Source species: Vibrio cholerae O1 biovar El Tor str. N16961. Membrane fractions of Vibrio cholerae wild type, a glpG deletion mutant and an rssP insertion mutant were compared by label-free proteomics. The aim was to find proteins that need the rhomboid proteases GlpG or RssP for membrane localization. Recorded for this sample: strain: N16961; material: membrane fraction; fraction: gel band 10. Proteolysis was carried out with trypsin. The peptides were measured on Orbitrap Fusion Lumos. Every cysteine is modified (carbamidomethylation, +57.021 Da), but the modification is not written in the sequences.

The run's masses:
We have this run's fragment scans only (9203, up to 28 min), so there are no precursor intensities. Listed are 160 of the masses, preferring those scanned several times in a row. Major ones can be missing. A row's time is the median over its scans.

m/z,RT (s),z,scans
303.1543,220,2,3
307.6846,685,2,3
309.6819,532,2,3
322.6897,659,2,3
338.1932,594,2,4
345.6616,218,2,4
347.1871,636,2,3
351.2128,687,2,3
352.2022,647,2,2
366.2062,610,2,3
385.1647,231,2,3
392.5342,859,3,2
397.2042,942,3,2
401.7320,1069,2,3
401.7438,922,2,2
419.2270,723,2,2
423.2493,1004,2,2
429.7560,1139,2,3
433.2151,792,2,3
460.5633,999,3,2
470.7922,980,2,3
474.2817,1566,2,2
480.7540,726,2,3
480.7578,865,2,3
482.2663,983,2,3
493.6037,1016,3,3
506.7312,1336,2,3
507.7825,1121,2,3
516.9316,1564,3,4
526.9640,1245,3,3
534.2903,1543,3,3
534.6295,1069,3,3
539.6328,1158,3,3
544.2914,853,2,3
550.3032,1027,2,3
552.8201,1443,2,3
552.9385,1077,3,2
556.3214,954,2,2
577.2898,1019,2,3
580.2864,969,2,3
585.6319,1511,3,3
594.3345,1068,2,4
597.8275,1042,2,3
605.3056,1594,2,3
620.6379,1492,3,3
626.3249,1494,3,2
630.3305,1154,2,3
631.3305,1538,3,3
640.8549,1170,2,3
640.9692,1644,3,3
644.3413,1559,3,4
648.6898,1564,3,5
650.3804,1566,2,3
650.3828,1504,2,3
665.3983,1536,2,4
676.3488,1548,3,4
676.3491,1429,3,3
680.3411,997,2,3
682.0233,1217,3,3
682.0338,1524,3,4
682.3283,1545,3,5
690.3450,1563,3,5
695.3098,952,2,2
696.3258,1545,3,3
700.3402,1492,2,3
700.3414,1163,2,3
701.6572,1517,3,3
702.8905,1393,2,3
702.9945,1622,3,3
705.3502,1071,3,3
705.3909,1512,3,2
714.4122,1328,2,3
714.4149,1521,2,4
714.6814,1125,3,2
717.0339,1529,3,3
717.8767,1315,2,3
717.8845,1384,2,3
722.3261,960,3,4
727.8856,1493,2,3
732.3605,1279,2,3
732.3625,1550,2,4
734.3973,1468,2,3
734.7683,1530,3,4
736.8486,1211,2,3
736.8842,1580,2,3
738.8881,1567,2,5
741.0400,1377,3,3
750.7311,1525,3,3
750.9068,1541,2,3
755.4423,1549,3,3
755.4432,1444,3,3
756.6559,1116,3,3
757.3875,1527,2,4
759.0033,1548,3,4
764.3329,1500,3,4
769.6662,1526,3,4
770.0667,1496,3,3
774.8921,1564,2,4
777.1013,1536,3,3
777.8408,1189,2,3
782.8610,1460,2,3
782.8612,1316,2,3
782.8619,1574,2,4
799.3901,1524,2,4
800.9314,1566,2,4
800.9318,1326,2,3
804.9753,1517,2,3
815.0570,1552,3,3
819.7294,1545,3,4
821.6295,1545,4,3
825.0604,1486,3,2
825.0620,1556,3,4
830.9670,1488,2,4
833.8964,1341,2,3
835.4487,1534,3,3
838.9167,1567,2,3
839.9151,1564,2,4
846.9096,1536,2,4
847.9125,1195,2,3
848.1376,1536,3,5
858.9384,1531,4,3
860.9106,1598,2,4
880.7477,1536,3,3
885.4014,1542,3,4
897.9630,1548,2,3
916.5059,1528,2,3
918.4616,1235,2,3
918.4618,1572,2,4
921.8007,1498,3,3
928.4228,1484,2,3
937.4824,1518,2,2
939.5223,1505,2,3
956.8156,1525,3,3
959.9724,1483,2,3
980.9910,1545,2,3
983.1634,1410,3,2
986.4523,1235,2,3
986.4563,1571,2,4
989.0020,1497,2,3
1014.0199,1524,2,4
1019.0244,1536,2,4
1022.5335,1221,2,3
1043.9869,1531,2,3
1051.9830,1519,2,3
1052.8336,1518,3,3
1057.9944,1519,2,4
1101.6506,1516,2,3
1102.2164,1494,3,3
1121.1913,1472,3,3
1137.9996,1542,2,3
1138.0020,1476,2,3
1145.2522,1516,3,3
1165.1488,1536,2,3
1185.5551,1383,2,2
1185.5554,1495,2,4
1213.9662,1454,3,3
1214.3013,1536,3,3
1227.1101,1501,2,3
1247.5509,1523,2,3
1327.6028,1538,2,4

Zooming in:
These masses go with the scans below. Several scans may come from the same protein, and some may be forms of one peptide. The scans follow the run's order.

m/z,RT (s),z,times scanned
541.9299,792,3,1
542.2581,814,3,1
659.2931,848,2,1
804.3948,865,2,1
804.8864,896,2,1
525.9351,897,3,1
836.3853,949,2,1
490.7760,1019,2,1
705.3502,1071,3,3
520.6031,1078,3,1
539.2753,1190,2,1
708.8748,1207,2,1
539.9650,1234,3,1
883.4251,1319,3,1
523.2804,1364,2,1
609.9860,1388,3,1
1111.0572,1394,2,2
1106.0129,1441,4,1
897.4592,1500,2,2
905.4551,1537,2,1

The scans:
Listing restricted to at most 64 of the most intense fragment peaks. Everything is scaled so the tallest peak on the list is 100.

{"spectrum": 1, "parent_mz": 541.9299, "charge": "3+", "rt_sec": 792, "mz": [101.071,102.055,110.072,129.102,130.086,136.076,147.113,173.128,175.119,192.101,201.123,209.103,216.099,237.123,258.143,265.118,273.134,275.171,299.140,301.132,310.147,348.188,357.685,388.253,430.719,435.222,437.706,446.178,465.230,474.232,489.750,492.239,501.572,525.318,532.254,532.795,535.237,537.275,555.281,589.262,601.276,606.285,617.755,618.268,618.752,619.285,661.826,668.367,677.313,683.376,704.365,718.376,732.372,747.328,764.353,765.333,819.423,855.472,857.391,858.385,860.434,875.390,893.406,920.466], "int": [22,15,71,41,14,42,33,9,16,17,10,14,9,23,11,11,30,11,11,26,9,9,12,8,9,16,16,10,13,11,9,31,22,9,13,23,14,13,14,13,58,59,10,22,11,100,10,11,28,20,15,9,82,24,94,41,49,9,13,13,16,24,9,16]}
Leading candidate: M[+15.9949]RDLSLQSANGSNSK
How sure: very strong, 99%
From: Flagellin D (flaD, P0C6C6) (or a close relative)
Peak identities: 101.071 immonium Q; 129.102 y1-H2O; 130.086 y1-NH3; 147.113 y1; 173.128 internal-LS-CO; 201.123 internal-LS; 216.099 internal-QS; 310.147 b5++; 348.188 y3; 357.685 b6-H2O++; 430.719 b7++; 435.222 y4; 437.706 y9-H2O++; 465.230 b8-H2O++; 474.232 b8++; 492.239 y5; 532.254 b4; 589.262 y6-NH3; 601.276 b5-H2O; 606.285 y6; 619.285 b5; 677.313 y7; 732.372 b6; 747.328 y8-NH3; 764.353 y8; 860.434 b7; 875.390 y9-NH3

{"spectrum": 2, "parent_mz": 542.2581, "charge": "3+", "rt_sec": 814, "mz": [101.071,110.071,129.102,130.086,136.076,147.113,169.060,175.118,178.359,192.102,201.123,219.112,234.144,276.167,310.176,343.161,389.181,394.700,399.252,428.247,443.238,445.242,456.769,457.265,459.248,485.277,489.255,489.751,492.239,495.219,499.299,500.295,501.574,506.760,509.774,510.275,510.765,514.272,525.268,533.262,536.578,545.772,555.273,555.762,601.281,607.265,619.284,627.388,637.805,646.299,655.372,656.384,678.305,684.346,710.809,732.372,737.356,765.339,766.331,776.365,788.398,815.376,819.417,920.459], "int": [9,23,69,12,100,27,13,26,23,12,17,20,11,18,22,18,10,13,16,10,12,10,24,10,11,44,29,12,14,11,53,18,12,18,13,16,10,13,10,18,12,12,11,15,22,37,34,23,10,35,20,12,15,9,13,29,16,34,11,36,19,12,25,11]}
Compared with scan 1, the neutral mass is about 0.98 Da heavier. Shared peaks include that scan's b5, b6, y1 and y5. Moved by the same mass: scan 1's y6 to 607.265, y7 to 678.305, y8 to 765.339.
Leading candidate: M[+15.9949]RDLSLQSAN[+0.9840]GSNSK
How sure: very strong, 98%
From: Flagellin D (flaD, P0C6C6) (or a close relative)
Peak identities: 101.071 immonium Q; 129.102 y1-H2O; 130.086 y1-NH3; 147.113 y1; 234.144 y2; 492.239 y5; 536.578 precursor-NH3+++; 601.281 b5-H2O; 607.265 y6; 619.284 b5; 678.305 y7; 732.372 b6; 765.339 y8

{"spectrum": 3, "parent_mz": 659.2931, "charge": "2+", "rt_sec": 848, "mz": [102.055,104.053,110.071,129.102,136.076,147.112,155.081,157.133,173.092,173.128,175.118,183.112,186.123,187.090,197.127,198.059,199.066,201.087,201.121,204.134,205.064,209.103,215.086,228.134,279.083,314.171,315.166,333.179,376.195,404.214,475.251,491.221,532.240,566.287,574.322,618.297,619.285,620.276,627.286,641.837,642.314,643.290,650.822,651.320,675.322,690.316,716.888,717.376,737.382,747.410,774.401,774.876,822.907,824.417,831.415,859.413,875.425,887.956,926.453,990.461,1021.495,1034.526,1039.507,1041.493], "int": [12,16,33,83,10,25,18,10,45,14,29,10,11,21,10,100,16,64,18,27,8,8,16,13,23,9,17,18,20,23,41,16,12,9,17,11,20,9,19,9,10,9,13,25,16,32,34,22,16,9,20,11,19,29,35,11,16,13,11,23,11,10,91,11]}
Leading candidate: M[+15.9949]MGGTSYVAAEGK
How sure: weak, 60%
Other possibilities: MM[+15.9949]GGTSYVAAEGK (weak, 40%)
Same sequence; the site is what is uncertain.
From: Flagellin D (flaD, P0C6C6)
Peak identities for the first candidate: 102.055 immonium E; 104.053 immonium M; 129.102 y1-H2O; 136.076 immonium Y; 147.112 y1; 186.123 y2-H2O; 204.134 y2; 215.086 b2-CH4SO; 279.083 b2; 315.166 y3-H2O; 333.179 y3; 404.214 y4; 475.251 y5; 574.322 y6; 737.382 y7; 824.417 y8; 1021.495 y11-H2O; 1039.507 y11

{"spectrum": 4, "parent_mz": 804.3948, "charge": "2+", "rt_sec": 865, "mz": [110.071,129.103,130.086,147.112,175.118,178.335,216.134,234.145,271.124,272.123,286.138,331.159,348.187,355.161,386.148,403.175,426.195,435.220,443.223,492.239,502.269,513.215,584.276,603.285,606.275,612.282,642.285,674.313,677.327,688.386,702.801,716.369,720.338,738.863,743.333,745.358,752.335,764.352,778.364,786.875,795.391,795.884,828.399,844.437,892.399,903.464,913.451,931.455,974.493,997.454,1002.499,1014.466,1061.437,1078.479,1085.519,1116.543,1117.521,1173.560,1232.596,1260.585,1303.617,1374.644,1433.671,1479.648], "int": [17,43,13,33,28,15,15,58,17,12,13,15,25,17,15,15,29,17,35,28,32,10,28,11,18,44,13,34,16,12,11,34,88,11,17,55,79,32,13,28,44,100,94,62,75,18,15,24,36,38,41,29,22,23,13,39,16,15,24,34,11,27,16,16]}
Relative to scan 1, the neutral mass is about 15.99 Da lighter. Shared peaks include that scan's y1, y3, y4, y5, y6, y7 and y8. Shifted by that mass: that scan's b5 to 603.285, b6 to 716.369, b7 to 844.437.
Leading candidate: MRDLSLQSANGSNSK
How sure: very strong, 99%
From: Flagellin D (flaD, P0C6C6) (or a close relative)
Peak identities: 129.103 y1-H2O; 130.086 y1-NH3; 147.112 y1; 216.134 y2-H2O; 234.145 y2; 271.124 b2-NH3; 331.159 y3-NH3; 348.187 y3; 386.148 b3-NH3; 403.175 b3; 435.220 y4; 492.239 y5; 603.285 b5; 606.275 y6; 677.327 y7; 716.369 b6; 738.863 y14++; 764.352 y8; 795.391 precursor-H2O++; 795.884 precursor-NH3++; 844.437 b7; 892.399 y9; 903.464 a8; 913.451 b8-H2O; 931.455 b8; 1002.499 b9; 1116.543 b10; 1173.560 b11; 1232.596 a12; 1260.585 b12; 1303.617 y13-NH3; 1374.644 b13

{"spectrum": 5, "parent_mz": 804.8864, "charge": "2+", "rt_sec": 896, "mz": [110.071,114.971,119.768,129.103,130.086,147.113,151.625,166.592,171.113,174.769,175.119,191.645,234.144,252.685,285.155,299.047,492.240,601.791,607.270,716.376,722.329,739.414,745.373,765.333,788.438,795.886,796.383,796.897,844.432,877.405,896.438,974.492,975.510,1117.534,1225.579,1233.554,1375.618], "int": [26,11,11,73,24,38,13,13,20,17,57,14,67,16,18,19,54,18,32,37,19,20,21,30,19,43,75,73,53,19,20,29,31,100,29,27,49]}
Compared with scan 4, the neutral mass is about 0.98 Da heavier. Recurring here: that scan's b6, b7, y1, y2 and y5. Shifted by that mass: that scan's b10 to 1117.534, b13 to 1375.618, y6 to 607.270, y8 to 765.333.
Leading candidate: MRDLSLQSAN[+0.9840]GSNSK
How sure: strong, 90%
From: Flagellin D (flaD, P0C6C6) (or a close relative)
Peak identities: 129.103 y1-H2O; 130.086 y1-NH3; 147.113 y1; 234.144 y2; 492.240 y5; 607.270 y6; 716.376 b6; 765.333 y8; 795.886 precursor-H2O++; 796.383 precursor-H2O++ 13C; 844.432 b7; 1117.534 b10; 1375.618 b13

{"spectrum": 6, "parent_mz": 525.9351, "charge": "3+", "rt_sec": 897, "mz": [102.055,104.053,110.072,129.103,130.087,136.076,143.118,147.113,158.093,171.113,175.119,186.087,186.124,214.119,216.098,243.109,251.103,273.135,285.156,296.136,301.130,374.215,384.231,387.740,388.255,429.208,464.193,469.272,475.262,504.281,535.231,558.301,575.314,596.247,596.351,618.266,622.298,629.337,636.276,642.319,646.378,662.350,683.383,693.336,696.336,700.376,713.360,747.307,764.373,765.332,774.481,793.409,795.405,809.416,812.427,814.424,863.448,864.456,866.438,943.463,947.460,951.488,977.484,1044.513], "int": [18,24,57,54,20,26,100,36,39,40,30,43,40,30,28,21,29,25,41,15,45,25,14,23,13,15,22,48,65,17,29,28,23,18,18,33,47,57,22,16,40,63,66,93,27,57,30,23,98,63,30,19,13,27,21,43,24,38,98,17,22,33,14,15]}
Leading candidate: AVNVNTNVAAM[+15.9949]TAQR
How sure: very strong, 99%
From: Flagellin D (flaD, P0C6C6)
Peak identities: 104.053 immonium M; 143.118 a2; 158.093 y1-NH3; 171.113 b2; 175.119 y1; 285.156 b3; 374.215 y3; 429.208 internal-NVNT; 475.262 y4; 558.301 y5-CH4SO; 622.298 y5; 629.337 y6-CH4SO; 693.336 y6; 696.336 b7-NH3; 700.376 y7-CH4SO; 713.360 b7; 764.373 y7; 795.405 b8-NH3; 812.427 b8; 863.448 y8; 866.438 b9-NH3; 977.484 y9
Looks chimeric with: HYYATEMSAHIQK, charge 3, m/z 526.92; its peaks: 147.113 y1; 301.130 b2; 388.255 y3; 464.193 b3; 535.231 b4; 596.351 y5; 636.276 b5; 683.383 y6; 814.424 y7; 943.463 y8; 1044.513 y9

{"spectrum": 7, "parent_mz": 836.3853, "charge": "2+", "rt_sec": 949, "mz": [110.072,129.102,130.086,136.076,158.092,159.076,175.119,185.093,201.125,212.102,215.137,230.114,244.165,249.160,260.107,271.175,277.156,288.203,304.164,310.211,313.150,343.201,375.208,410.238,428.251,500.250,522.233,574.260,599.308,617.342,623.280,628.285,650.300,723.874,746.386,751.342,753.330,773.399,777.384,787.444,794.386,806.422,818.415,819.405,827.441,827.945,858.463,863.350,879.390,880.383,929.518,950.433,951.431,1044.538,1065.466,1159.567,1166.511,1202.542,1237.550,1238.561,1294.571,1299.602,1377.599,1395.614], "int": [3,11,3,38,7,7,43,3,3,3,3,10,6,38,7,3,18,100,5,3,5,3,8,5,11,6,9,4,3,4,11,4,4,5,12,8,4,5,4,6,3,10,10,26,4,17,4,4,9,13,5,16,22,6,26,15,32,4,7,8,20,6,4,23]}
Leading candidate: YLTGATNAQ[+0.9840]QTSMER
How sure: weak, 60%
Other possibilities: YLTGATN[+0.9840]AQQTSMER (very weak, 30%)
Same sequence; the site is what is uncertain.
From: Flagellin D (flaD, P0C6C6)
Peak identities for the first candidate: 136.076 immonium Y; 158.092 y1-NH3; 159.076 internal-TG; 175.119 y1; 212.102 internal-QT-H2O; 215.137 internal-LT; 230.114 internal-QT; 249.160 a2; 277.156 b2; 304.164 y2; 343.201 internal-LTGA; 522.233 y4; 623.280 y5; 751.342 y6; 863.350 y7-NH3; 880.383 y7; 951.431 y8; 1065.466 y9; 1166.511 y10; 1294.571 y12; 1377.599 y13-H2O; 1395.614 y13

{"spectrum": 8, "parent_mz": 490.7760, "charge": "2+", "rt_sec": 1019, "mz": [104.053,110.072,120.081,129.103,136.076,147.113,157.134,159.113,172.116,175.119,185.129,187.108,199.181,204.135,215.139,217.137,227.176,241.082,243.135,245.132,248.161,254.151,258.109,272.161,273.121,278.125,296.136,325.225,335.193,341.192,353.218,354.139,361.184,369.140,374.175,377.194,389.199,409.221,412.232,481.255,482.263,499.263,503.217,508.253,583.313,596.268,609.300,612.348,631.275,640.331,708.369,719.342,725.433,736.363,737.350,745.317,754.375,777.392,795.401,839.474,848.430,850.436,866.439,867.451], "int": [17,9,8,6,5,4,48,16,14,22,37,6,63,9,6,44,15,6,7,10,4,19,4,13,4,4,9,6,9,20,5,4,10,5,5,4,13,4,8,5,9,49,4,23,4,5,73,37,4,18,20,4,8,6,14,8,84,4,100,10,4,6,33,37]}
Leading candidate: LLNGTFSTK
How sure: very strong, 99%
From: Flagellin D (flaD, P0C6C6)
Peak identities: 120.081 immonium F; 129.103 y1-H2O; 147.113 y1; 199.181 a2; 227.176 b2; 248.161 y2; 273.121 internal-NGT; 335.193 y3; 482.263 y4; 583.313 y5; 640.331 y6; 736.363 y7-H2O; 737.350 y7-NH3; 754.375 y7; 850.436 y8-NH3; 867.451 y8
Looks chimeric with: MLEEQNLISAHGK, charge 3, m/z 490.59; its peaks: 204.135 y2; 245.132 b2; 341.192 y3; 374.175 b3; 412.232 y4; 499.263 y5; 503.217 b4; 612.348 y6; 631.275 b5; 725.433 y7; 745.317 b6; 839.474 y8

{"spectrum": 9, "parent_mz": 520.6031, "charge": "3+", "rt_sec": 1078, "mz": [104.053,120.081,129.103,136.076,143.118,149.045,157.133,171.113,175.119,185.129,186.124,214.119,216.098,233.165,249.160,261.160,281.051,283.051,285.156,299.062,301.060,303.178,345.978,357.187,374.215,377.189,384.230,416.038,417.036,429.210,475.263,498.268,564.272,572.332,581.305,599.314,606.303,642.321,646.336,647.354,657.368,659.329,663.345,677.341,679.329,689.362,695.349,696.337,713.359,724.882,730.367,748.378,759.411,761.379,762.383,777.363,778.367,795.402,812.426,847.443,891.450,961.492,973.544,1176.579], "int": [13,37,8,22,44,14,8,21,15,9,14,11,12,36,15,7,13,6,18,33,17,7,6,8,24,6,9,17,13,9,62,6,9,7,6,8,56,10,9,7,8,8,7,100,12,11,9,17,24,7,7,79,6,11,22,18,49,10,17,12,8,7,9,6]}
Relative to scan 6, this peptide measures about 16.00 Da lighter. The peaks in common include scan 6's b2, b3, b7, b8, y1, y3 and y4. Shifted by that mass: that scan's y5 to 606.303, y6 to 677.341, y7 to 748.378, y8 to 847.443, y9 to 961.492.
Leading candidate: AVNVNTNVAAMTAQR
How sure: very strong, 99%
From: Flagellin D (flaD, P0C6C6)
Peak identities: 104.053 immonium M; 143.118 a2; 171.113 b2; 175.119 y1; 186.124 internal-VN-CO; 214.119 internal-VN; 216.098 internal-NT; 285.156 b3; 303.178 y2; 357.187 y3-NH3; 374.215 y3; 429.210 internal-NVNT; 475.263 y4; 498.268 b5; 581.305 b6-H2O; 599.314 b6; 606.303 y5; 659.329 y6-H2O; 677.341 y6; 695.349 y13++; 696.337 b7-NH3; 713.359 b7; 730.367 y7-H2O; 748.378 y7; 795.402 b8-NH3; 812.426 b8; 847.443 y8; 961.492 y9; 1176.579 y11

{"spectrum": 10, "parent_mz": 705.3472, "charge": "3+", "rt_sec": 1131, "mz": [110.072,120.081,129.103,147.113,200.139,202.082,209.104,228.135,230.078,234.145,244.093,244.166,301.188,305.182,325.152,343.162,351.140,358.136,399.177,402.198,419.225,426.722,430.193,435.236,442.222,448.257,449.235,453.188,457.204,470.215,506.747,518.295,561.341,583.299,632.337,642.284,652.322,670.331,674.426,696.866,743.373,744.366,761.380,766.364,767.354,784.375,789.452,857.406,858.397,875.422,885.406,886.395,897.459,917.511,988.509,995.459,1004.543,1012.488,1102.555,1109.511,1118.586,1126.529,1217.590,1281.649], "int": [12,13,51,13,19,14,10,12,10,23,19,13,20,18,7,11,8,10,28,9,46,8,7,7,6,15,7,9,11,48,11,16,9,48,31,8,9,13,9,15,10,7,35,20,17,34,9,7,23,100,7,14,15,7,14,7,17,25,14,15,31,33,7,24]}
Leading candidate: FNHAISNLDNINENVNASK
How sure: very strong, 99%
From: Flagellin D (flaD, P0C6C6)
Peak identities: 110.072 immonium H; 120.081 immonium F; 129.103 y1-H2O; 147.113 y1; 200.139 internal-NL-CO; 202.082 internal-SN; 209.104 internal-HA; 228.135 internal-NL; 230.078 internal-DN; 234.145 y2; 244.093 internal-NE; 305.182 y3; 343.162 internal-NLD; 358.136 internal-NEN; 399.177 b3; 402.198 y4-NH3; 419.225 y4; 430.193 internal-SNLD; 442.222 a4; 449.235 b8++; 453.188 b4-NH3; 457.204 internal-NLDN; 470.215 b4; 506.747 b9++; 518.295 y5; 583.299 b5; 632.337 y6; 652.322 b6-H2O; 670.331 b6; 743.373 y7-H2O; 761.380 y7; 766.364 y14++; 767.354 b7-NH3; 784.375 b7; 857.406 y8-H2O; 858.397 y8-NH3; 875.422 y8; 897.459 b8; 988.509 y9; 995.459 b9-NH3; 1012.488 b9; 1102.555 y10; 1109.511 b10-NH3; 1126.529 b10
Looks chimeric with: KYNSQDILFGPK, charge 2, m/z 705.38; its peaks: 244.166 y2; 301.188 y3; 448.257 y4; 561.341 y5; 674.426 y6; 789.452 y7; 917.511 y8; 1004.543 y9; 1118.586 y10; 1281.649 y11

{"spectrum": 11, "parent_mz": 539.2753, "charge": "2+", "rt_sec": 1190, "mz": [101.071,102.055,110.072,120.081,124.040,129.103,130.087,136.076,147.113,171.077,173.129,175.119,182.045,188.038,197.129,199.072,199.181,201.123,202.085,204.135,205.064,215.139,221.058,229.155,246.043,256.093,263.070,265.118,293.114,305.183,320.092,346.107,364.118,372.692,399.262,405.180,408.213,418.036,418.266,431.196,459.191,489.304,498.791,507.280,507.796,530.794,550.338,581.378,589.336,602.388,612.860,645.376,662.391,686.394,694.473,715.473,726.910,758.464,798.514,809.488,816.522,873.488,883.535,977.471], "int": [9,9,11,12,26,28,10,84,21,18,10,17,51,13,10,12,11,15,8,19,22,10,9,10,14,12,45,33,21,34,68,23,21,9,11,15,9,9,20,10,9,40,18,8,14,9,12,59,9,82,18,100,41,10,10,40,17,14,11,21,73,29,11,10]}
Leading candidate: GM[+15.9949]DLPLM[+15.9949]IR
How sure: very strong, 99%
From: 7-cyano-7-deazaguanine synthase (queC, Q9KS93)
Peak identities: 175.119 y1; 205.064 b2; 256.093 b3-CH4SO; 320.092 b3; 507.280 precursor-CH4SO++; 581.378 y5-CH4SO; 645.376 y5; 758.464 y6; 809.488 y7-CH4SO; 873.488 y7
Looks chimeric with: DM[+15.9949]TIIALTGK, charge 2, m/z 539.79; its peaks: 147.113 y1; 204.135 y2; 263.070 b2; 305.183 y3; 364.118 b3; 418.266 y4; 489.304 y5; 602.388 y6; 715.473 y7; 816.522 y8

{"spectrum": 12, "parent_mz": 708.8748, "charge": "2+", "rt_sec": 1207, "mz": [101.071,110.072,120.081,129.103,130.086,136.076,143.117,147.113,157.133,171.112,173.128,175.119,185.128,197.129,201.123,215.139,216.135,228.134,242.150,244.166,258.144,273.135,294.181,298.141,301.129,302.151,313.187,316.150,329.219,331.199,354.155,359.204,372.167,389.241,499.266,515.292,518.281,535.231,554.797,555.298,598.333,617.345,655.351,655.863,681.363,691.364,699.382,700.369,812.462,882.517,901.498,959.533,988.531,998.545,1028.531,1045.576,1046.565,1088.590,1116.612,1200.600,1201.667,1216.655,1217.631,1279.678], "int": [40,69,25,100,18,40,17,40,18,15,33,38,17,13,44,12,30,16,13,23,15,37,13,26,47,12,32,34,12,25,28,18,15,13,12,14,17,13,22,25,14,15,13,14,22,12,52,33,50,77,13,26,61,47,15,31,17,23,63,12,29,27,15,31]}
Leading candidate: HYAYPGLNLNVR
How sure: strong, 90%
From: Deoxyguanosinetriphosphate triphosphohydrolase-like protein 2 (VC_A0308, Q9KMM3)
Peak identities: 110.072 immonium H; 136.076 immonium Y; 175.119 y1; 273.135 a2; 301.129 b2; 354.155 b3-H2O; 372.167 b3; 535.231 b4; 598.333 y5-NH3; 882.517 y8; 1045.576 y9; 1116.612 y10; 1279.678 y11
Looks chimeric with: VTDISEQLSLSPK, charge 2, m/z 708.88; its peaks: 147.113 y1; 201.123 b2; 244.166 y2; 316.150 b3; 331.199 y3; 901.498 y8; 988.531 y9

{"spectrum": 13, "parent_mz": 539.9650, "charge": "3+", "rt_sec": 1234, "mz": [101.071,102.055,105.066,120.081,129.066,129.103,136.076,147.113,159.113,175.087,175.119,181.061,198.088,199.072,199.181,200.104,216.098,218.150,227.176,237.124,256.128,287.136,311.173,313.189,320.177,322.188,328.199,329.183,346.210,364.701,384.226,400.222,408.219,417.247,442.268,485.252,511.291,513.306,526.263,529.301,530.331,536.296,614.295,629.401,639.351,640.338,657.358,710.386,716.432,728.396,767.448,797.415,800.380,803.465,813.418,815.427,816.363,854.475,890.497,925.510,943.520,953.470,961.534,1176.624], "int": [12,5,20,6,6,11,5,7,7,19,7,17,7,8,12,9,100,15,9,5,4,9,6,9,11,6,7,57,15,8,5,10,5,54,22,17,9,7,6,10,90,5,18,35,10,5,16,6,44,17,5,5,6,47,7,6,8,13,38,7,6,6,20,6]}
Leading candidate: SQILSQASSSVLAQAK
How sure: very strong, 99%
From: Flagellin D (flaD, P0C6C6)
Peak identities: 101.071 immonium Q; 129.103 y1-H2O; 147.113 y1; 198.088 b2-H2O; 199.072 b2-NH3; 199.181 internal-IL-CO; 200.104 internal-QA; 216.098 b2; 218.150 y2; 227.176 internal-IL; 287.136 internal-SQA; 311.173 b3-H2O; 313.189 internal-LAQ; 328.199 y3-H2O; 329.183 b3; 346.210 y3; 384.226 internal-LAQA; 400.222 y4-NH3; 417.247 y4; 442.268 b4; 511.291 b5-H2O; 513.306 y5-NH3; 529.301 b5; 530.331 y5; 536.296 y11-H2O++; 629.401 y6; 639.351 b6-H2O; 640.338 b6-NH3; 657.358 b6; 710.386 b7-H2O; 716.432 y7; 728.396 b7; 797.415 b8-H2O; 803.465 y8; 815.427 b8; 890.497 y9; 943.520 y10-H2O; 961.534 y10; 1176.624 y12

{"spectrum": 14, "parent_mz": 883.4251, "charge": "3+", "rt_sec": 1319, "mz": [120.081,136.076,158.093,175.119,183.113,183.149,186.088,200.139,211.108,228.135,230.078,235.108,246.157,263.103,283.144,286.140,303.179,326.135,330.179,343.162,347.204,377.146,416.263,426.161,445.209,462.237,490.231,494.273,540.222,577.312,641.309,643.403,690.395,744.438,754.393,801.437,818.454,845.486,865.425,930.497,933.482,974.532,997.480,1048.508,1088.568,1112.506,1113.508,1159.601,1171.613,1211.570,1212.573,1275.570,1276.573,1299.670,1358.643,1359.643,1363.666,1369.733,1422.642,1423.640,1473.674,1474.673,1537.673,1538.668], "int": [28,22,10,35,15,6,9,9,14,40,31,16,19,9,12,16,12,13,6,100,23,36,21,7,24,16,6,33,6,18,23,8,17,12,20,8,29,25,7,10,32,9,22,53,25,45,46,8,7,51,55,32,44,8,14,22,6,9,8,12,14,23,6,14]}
Leading candidate: NANDGISIAQTAEGAM[+15.9949]NETTNILQR
How sure: strong, 90%
From: Flagellin D (flaD, P0C6C6) (or a close relative)
Peak identities: 158.093 a2; 175.119 y1; 186.088 b2; 303.179 y2; 416.263 y3; 744.438 y6; 845.486 y7; 974.532 y8; 1088.568 y9; 1171.613 y10-CH4SO; 1299.670 y12-CH4SO; 1363.666 y12
Looks chimeric with: INDFYDDQLM[+15.9949]FTAR, charge 2, m/z 882.90; its peaks: 228.135 b2; 246.157 y2; 343.162 b3; 347.204 y3; 490.231 b4; 494.273 y4; 641.309 y5; 754.393 y6; 997.480 y8; 1112.506 y9; 1275.570 y10; 1422.642 y11; 1537.673 y12

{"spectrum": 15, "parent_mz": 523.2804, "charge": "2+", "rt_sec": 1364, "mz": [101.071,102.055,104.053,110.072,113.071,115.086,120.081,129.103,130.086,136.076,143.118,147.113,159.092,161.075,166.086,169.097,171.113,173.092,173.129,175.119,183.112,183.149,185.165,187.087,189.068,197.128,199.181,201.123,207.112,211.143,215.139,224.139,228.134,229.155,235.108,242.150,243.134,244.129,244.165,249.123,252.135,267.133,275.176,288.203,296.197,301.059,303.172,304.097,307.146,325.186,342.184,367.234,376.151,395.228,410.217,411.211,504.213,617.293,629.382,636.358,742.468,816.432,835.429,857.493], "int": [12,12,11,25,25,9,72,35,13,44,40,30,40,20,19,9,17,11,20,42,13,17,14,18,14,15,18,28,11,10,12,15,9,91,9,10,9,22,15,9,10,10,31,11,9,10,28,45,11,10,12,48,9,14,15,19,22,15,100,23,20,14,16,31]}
Leading candidate: GMDLPLMIR
How sure: very strong, 99%
From: 7-cyano-7-deazaguanine synthase (queC, Q9KS93)
Peak identities: 104.053 immonium M; 161.075 a2; 175.119 y1; 189.068 b2; 288.203 y2; 304.097 b3; 342.184 internal-PLM; 629.382 y5; 742.468 y6; 857.493 y7

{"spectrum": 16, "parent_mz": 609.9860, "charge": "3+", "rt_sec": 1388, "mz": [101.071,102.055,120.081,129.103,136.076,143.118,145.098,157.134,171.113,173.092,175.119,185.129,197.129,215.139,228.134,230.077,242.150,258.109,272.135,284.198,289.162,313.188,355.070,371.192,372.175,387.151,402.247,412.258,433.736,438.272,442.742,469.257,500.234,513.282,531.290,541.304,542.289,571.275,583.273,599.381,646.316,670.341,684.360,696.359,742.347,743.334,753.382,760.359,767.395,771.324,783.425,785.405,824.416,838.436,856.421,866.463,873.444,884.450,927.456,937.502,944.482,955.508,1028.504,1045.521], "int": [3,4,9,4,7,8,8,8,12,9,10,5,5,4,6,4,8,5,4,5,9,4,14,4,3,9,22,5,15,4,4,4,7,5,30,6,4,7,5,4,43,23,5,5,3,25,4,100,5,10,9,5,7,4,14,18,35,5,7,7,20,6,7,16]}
Leading candidate: VAIQEEITALNDELNR
How sure: very strong, 99%
From: Flagellin D (flaD, P0C6C6) (or a close relative)
Peak identities: 101.071 immonium Q; 102.055 immonium E; 143.118 a2; 145.098 internal-TA-CO; 157.134 internal-AI-CO; 171.113 b2; 173.092 internal-TA; 175.119 y1; 185.129 internal-AI; 197.129 internal-IT-H2O; 215.139 internal-IT; 228.134 internal-LN; 230.077 internal-ND; 242.150 internal-IQ; 258.109 internal-QE; 272.135 y2-NH3; 284.198 b3; 289.162 y2; 313.188 internal-AIQ; 371.192 internal-IQE; 372.175 internal-EEI; 387.151 internal-QEE; 402.247 y3; 412.258 b4; 500.234 internal-IQEE; 513.282 y4-H2O; 531.290 y4; 541.304 b5; 646.316 y5; 670.341 b6; 742.347 y6-H2O; 743.334 y6-NH3; 760.359 y6; 783.425 b7; 856.421 y7-NH3; 866.463 b8-H2O; 873.444 y7; 927.456 y8-NH3; 937.502 b9-H2O; 944.482 y8; 955.508 b9; 1028.504 y9-NH3; 1045.521 y9

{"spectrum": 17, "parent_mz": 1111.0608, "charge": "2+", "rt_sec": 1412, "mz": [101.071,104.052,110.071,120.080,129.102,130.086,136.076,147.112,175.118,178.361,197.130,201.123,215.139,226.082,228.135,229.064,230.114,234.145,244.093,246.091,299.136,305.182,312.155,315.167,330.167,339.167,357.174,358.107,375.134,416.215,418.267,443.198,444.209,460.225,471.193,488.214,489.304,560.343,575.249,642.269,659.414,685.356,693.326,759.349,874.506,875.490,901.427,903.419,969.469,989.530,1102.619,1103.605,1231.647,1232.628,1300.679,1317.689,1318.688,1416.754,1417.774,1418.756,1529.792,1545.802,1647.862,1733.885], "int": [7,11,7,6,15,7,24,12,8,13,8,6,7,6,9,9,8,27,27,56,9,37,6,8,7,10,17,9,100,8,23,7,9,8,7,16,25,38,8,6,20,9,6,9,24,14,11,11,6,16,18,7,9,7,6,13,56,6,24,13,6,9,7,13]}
Leading candidate: unidentified
Seems to contain ions of: MNEISTQVSELNSQVAALASK, charge 2, m/z 1110.56; its peaks: 147.112 y1; 234.145 y2; 246.091 b2; 305.182 y3; 375.134 b3; 418.267 y4; 488.214 b4; 489.304 y5; 560.343 y6; 575.249 b5; 903.419 b8

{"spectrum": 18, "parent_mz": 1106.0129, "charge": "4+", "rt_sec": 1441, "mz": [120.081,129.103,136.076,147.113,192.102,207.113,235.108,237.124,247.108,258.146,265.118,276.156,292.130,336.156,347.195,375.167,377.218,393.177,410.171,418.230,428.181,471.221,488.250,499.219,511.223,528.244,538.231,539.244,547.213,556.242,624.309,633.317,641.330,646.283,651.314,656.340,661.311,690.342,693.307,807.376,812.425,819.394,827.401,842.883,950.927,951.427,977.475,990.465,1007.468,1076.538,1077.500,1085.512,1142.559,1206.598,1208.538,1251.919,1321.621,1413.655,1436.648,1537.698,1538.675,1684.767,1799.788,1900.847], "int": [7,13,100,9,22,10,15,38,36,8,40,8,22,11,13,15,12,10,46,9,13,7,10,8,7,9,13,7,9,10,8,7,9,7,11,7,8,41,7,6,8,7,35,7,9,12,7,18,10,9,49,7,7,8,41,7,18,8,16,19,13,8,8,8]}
Leading candidate: unassigned

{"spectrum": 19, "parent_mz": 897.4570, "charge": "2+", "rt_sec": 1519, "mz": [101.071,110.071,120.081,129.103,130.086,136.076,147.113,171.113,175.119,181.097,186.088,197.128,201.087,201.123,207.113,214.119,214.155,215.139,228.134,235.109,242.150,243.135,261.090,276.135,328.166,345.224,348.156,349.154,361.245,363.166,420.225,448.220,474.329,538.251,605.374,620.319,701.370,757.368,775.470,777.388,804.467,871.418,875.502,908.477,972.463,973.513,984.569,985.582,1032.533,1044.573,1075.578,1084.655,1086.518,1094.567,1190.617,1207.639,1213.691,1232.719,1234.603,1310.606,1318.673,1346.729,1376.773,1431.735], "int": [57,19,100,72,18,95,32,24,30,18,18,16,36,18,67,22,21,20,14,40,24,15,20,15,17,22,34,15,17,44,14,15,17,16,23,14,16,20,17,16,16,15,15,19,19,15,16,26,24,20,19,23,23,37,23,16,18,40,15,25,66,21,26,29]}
Leading candidate: SFQIGADNGEAVMLTLK
How sure: very strong, 99%
From: Flagellin D (flaD, P0C6C6)
Peak identities: 101.071 immonium Q; 120.081 immonium F; 129.103 y1-H2O; 130.086 y1-NH3; 147.113 y1; 207.113 a2; 235.109 b2; 242.150 internal-IGA; 361.245 y3; 363.166 b3; 474.329 y4; 605.374 y5; 775.470 y7; 1075.578 y10; 1190.617 y11; 1318.673 y13; 1431.735 y14

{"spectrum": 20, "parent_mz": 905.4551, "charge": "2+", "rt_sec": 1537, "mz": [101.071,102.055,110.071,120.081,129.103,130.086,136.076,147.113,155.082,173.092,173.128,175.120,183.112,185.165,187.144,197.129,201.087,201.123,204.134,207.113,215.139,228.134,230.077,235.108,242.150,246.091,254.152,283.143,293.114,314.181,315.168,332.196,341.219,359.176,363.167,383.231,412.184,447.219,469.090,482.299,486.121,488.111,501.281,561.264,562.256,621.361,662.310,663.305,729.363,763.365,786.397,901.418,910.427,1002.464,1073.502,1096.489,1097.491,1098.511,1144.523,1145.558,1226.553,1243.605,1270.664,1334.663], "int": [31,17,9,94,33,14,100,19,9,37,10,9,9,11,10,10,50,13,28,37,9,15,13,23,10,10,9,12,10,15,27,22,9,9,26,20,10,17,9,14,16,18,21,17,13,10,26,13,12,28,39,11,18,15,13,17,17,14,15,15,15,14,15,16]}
Relative to scan 19, the neutral mass is about 16.00 Da heavier. The peaks in common include scan 19's b2, b3 and y1. Shifted by that mass: scan 19's y5 to 621.361, y13 to 1334.663.
Leading candidate: SFQIGADNGEAVM[+15.9949]LTLK
How sure: moderate, 80%
Other possibilities: SFQIGSDNGEAVMLTLK (very weak, 5%)
More than one peptide fits the precursor and some of the fragments.
From: Flagellin D (flaD, P0C6C6), if the peptide is right
Peak identities for the first candidate: 101.071 immonium Q; 102.055 immonium E; 120.081 immonium F; 129.103 y1-H2O; 130.086 y1-NH3; 147.113 y1; 207.113 a2; 235.108 b2; 363.167 b3; 621.361 y5; 1270.664 y13-CH4SO; 1334.663 y13

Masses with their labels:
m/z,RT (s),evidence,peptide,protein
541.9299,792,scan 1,M[+15.9949]RDLSLQSANGSNSK,flaD (or a close relative)
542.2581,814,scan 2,M[+15.9949]RDLSLQSAN[+0.9840]GSNSK,flaD (or a close relative)
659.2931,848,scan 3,M[+15.9949]MGGTSYVAAEGK (site uncertain),flaD
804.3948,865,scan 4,MRDLSLQSANGSNSK,flaD (or a close relative)
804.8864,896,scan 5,MRDLSLQSAN[+0.9840]GSNSK,flaD (or a close relative)
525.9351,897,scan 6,AVNVNTNVAAM[+15.9949]TAQR,flaD
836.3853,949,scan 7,YLTGATNAQ[+0.9840]QTSMER (site uncertain),flaD
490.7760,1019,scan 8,LLNGTFSTK,flaD
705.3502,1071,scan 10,FNHAISNLDNINENVNASK,flaD
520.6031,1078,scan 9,AVNVNTNVAAMTAQR,flaD
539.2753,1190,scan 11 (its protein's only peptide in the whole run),GM[+15.9949]DLPLM[+15.9949]IR,queC (rests on one peptide)
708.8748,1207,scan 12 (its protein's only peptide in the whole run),HYAYPGLNLNVR,VC_A0308 (rests on one peptide)
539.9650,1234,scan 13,SQILSQASSSVLAQAK,flaD
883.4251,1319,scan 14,NANDGISIAQTAEGAM[+15.9949]NETTNILQR,flaD (or a close relative)
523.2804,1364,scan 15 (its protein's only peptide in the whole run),GMDLPLMIR,queC (rests on one peptide)
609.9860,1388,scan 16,VAIQEEITALNDELNR,flaD (or a close relative)
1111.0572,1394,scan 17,unassigned,-
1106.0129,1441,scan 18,unassigned,-
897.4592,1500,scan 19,SFQIGADNGEAVMLTLK,flaD
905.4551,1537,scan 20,SFQIGADNGEAVM[+15.9949]LTLK (uncertain),"flaD, if the peptide is right"

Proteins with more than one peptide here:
- Scans 1, 2, 3, 4, 5, 6, 7, 8, 9, 10, 13, 14, 16 and 19: 10 peptides of Flagellin D (flaD, P0C6C6). These scans cover residues 2-31, 67-106, 110-125, 137-162, 170-182, 315-333 and 351-366 of its 377 residues. 3 of the peptides could also come from a close relative. Scan 20 may belong here too.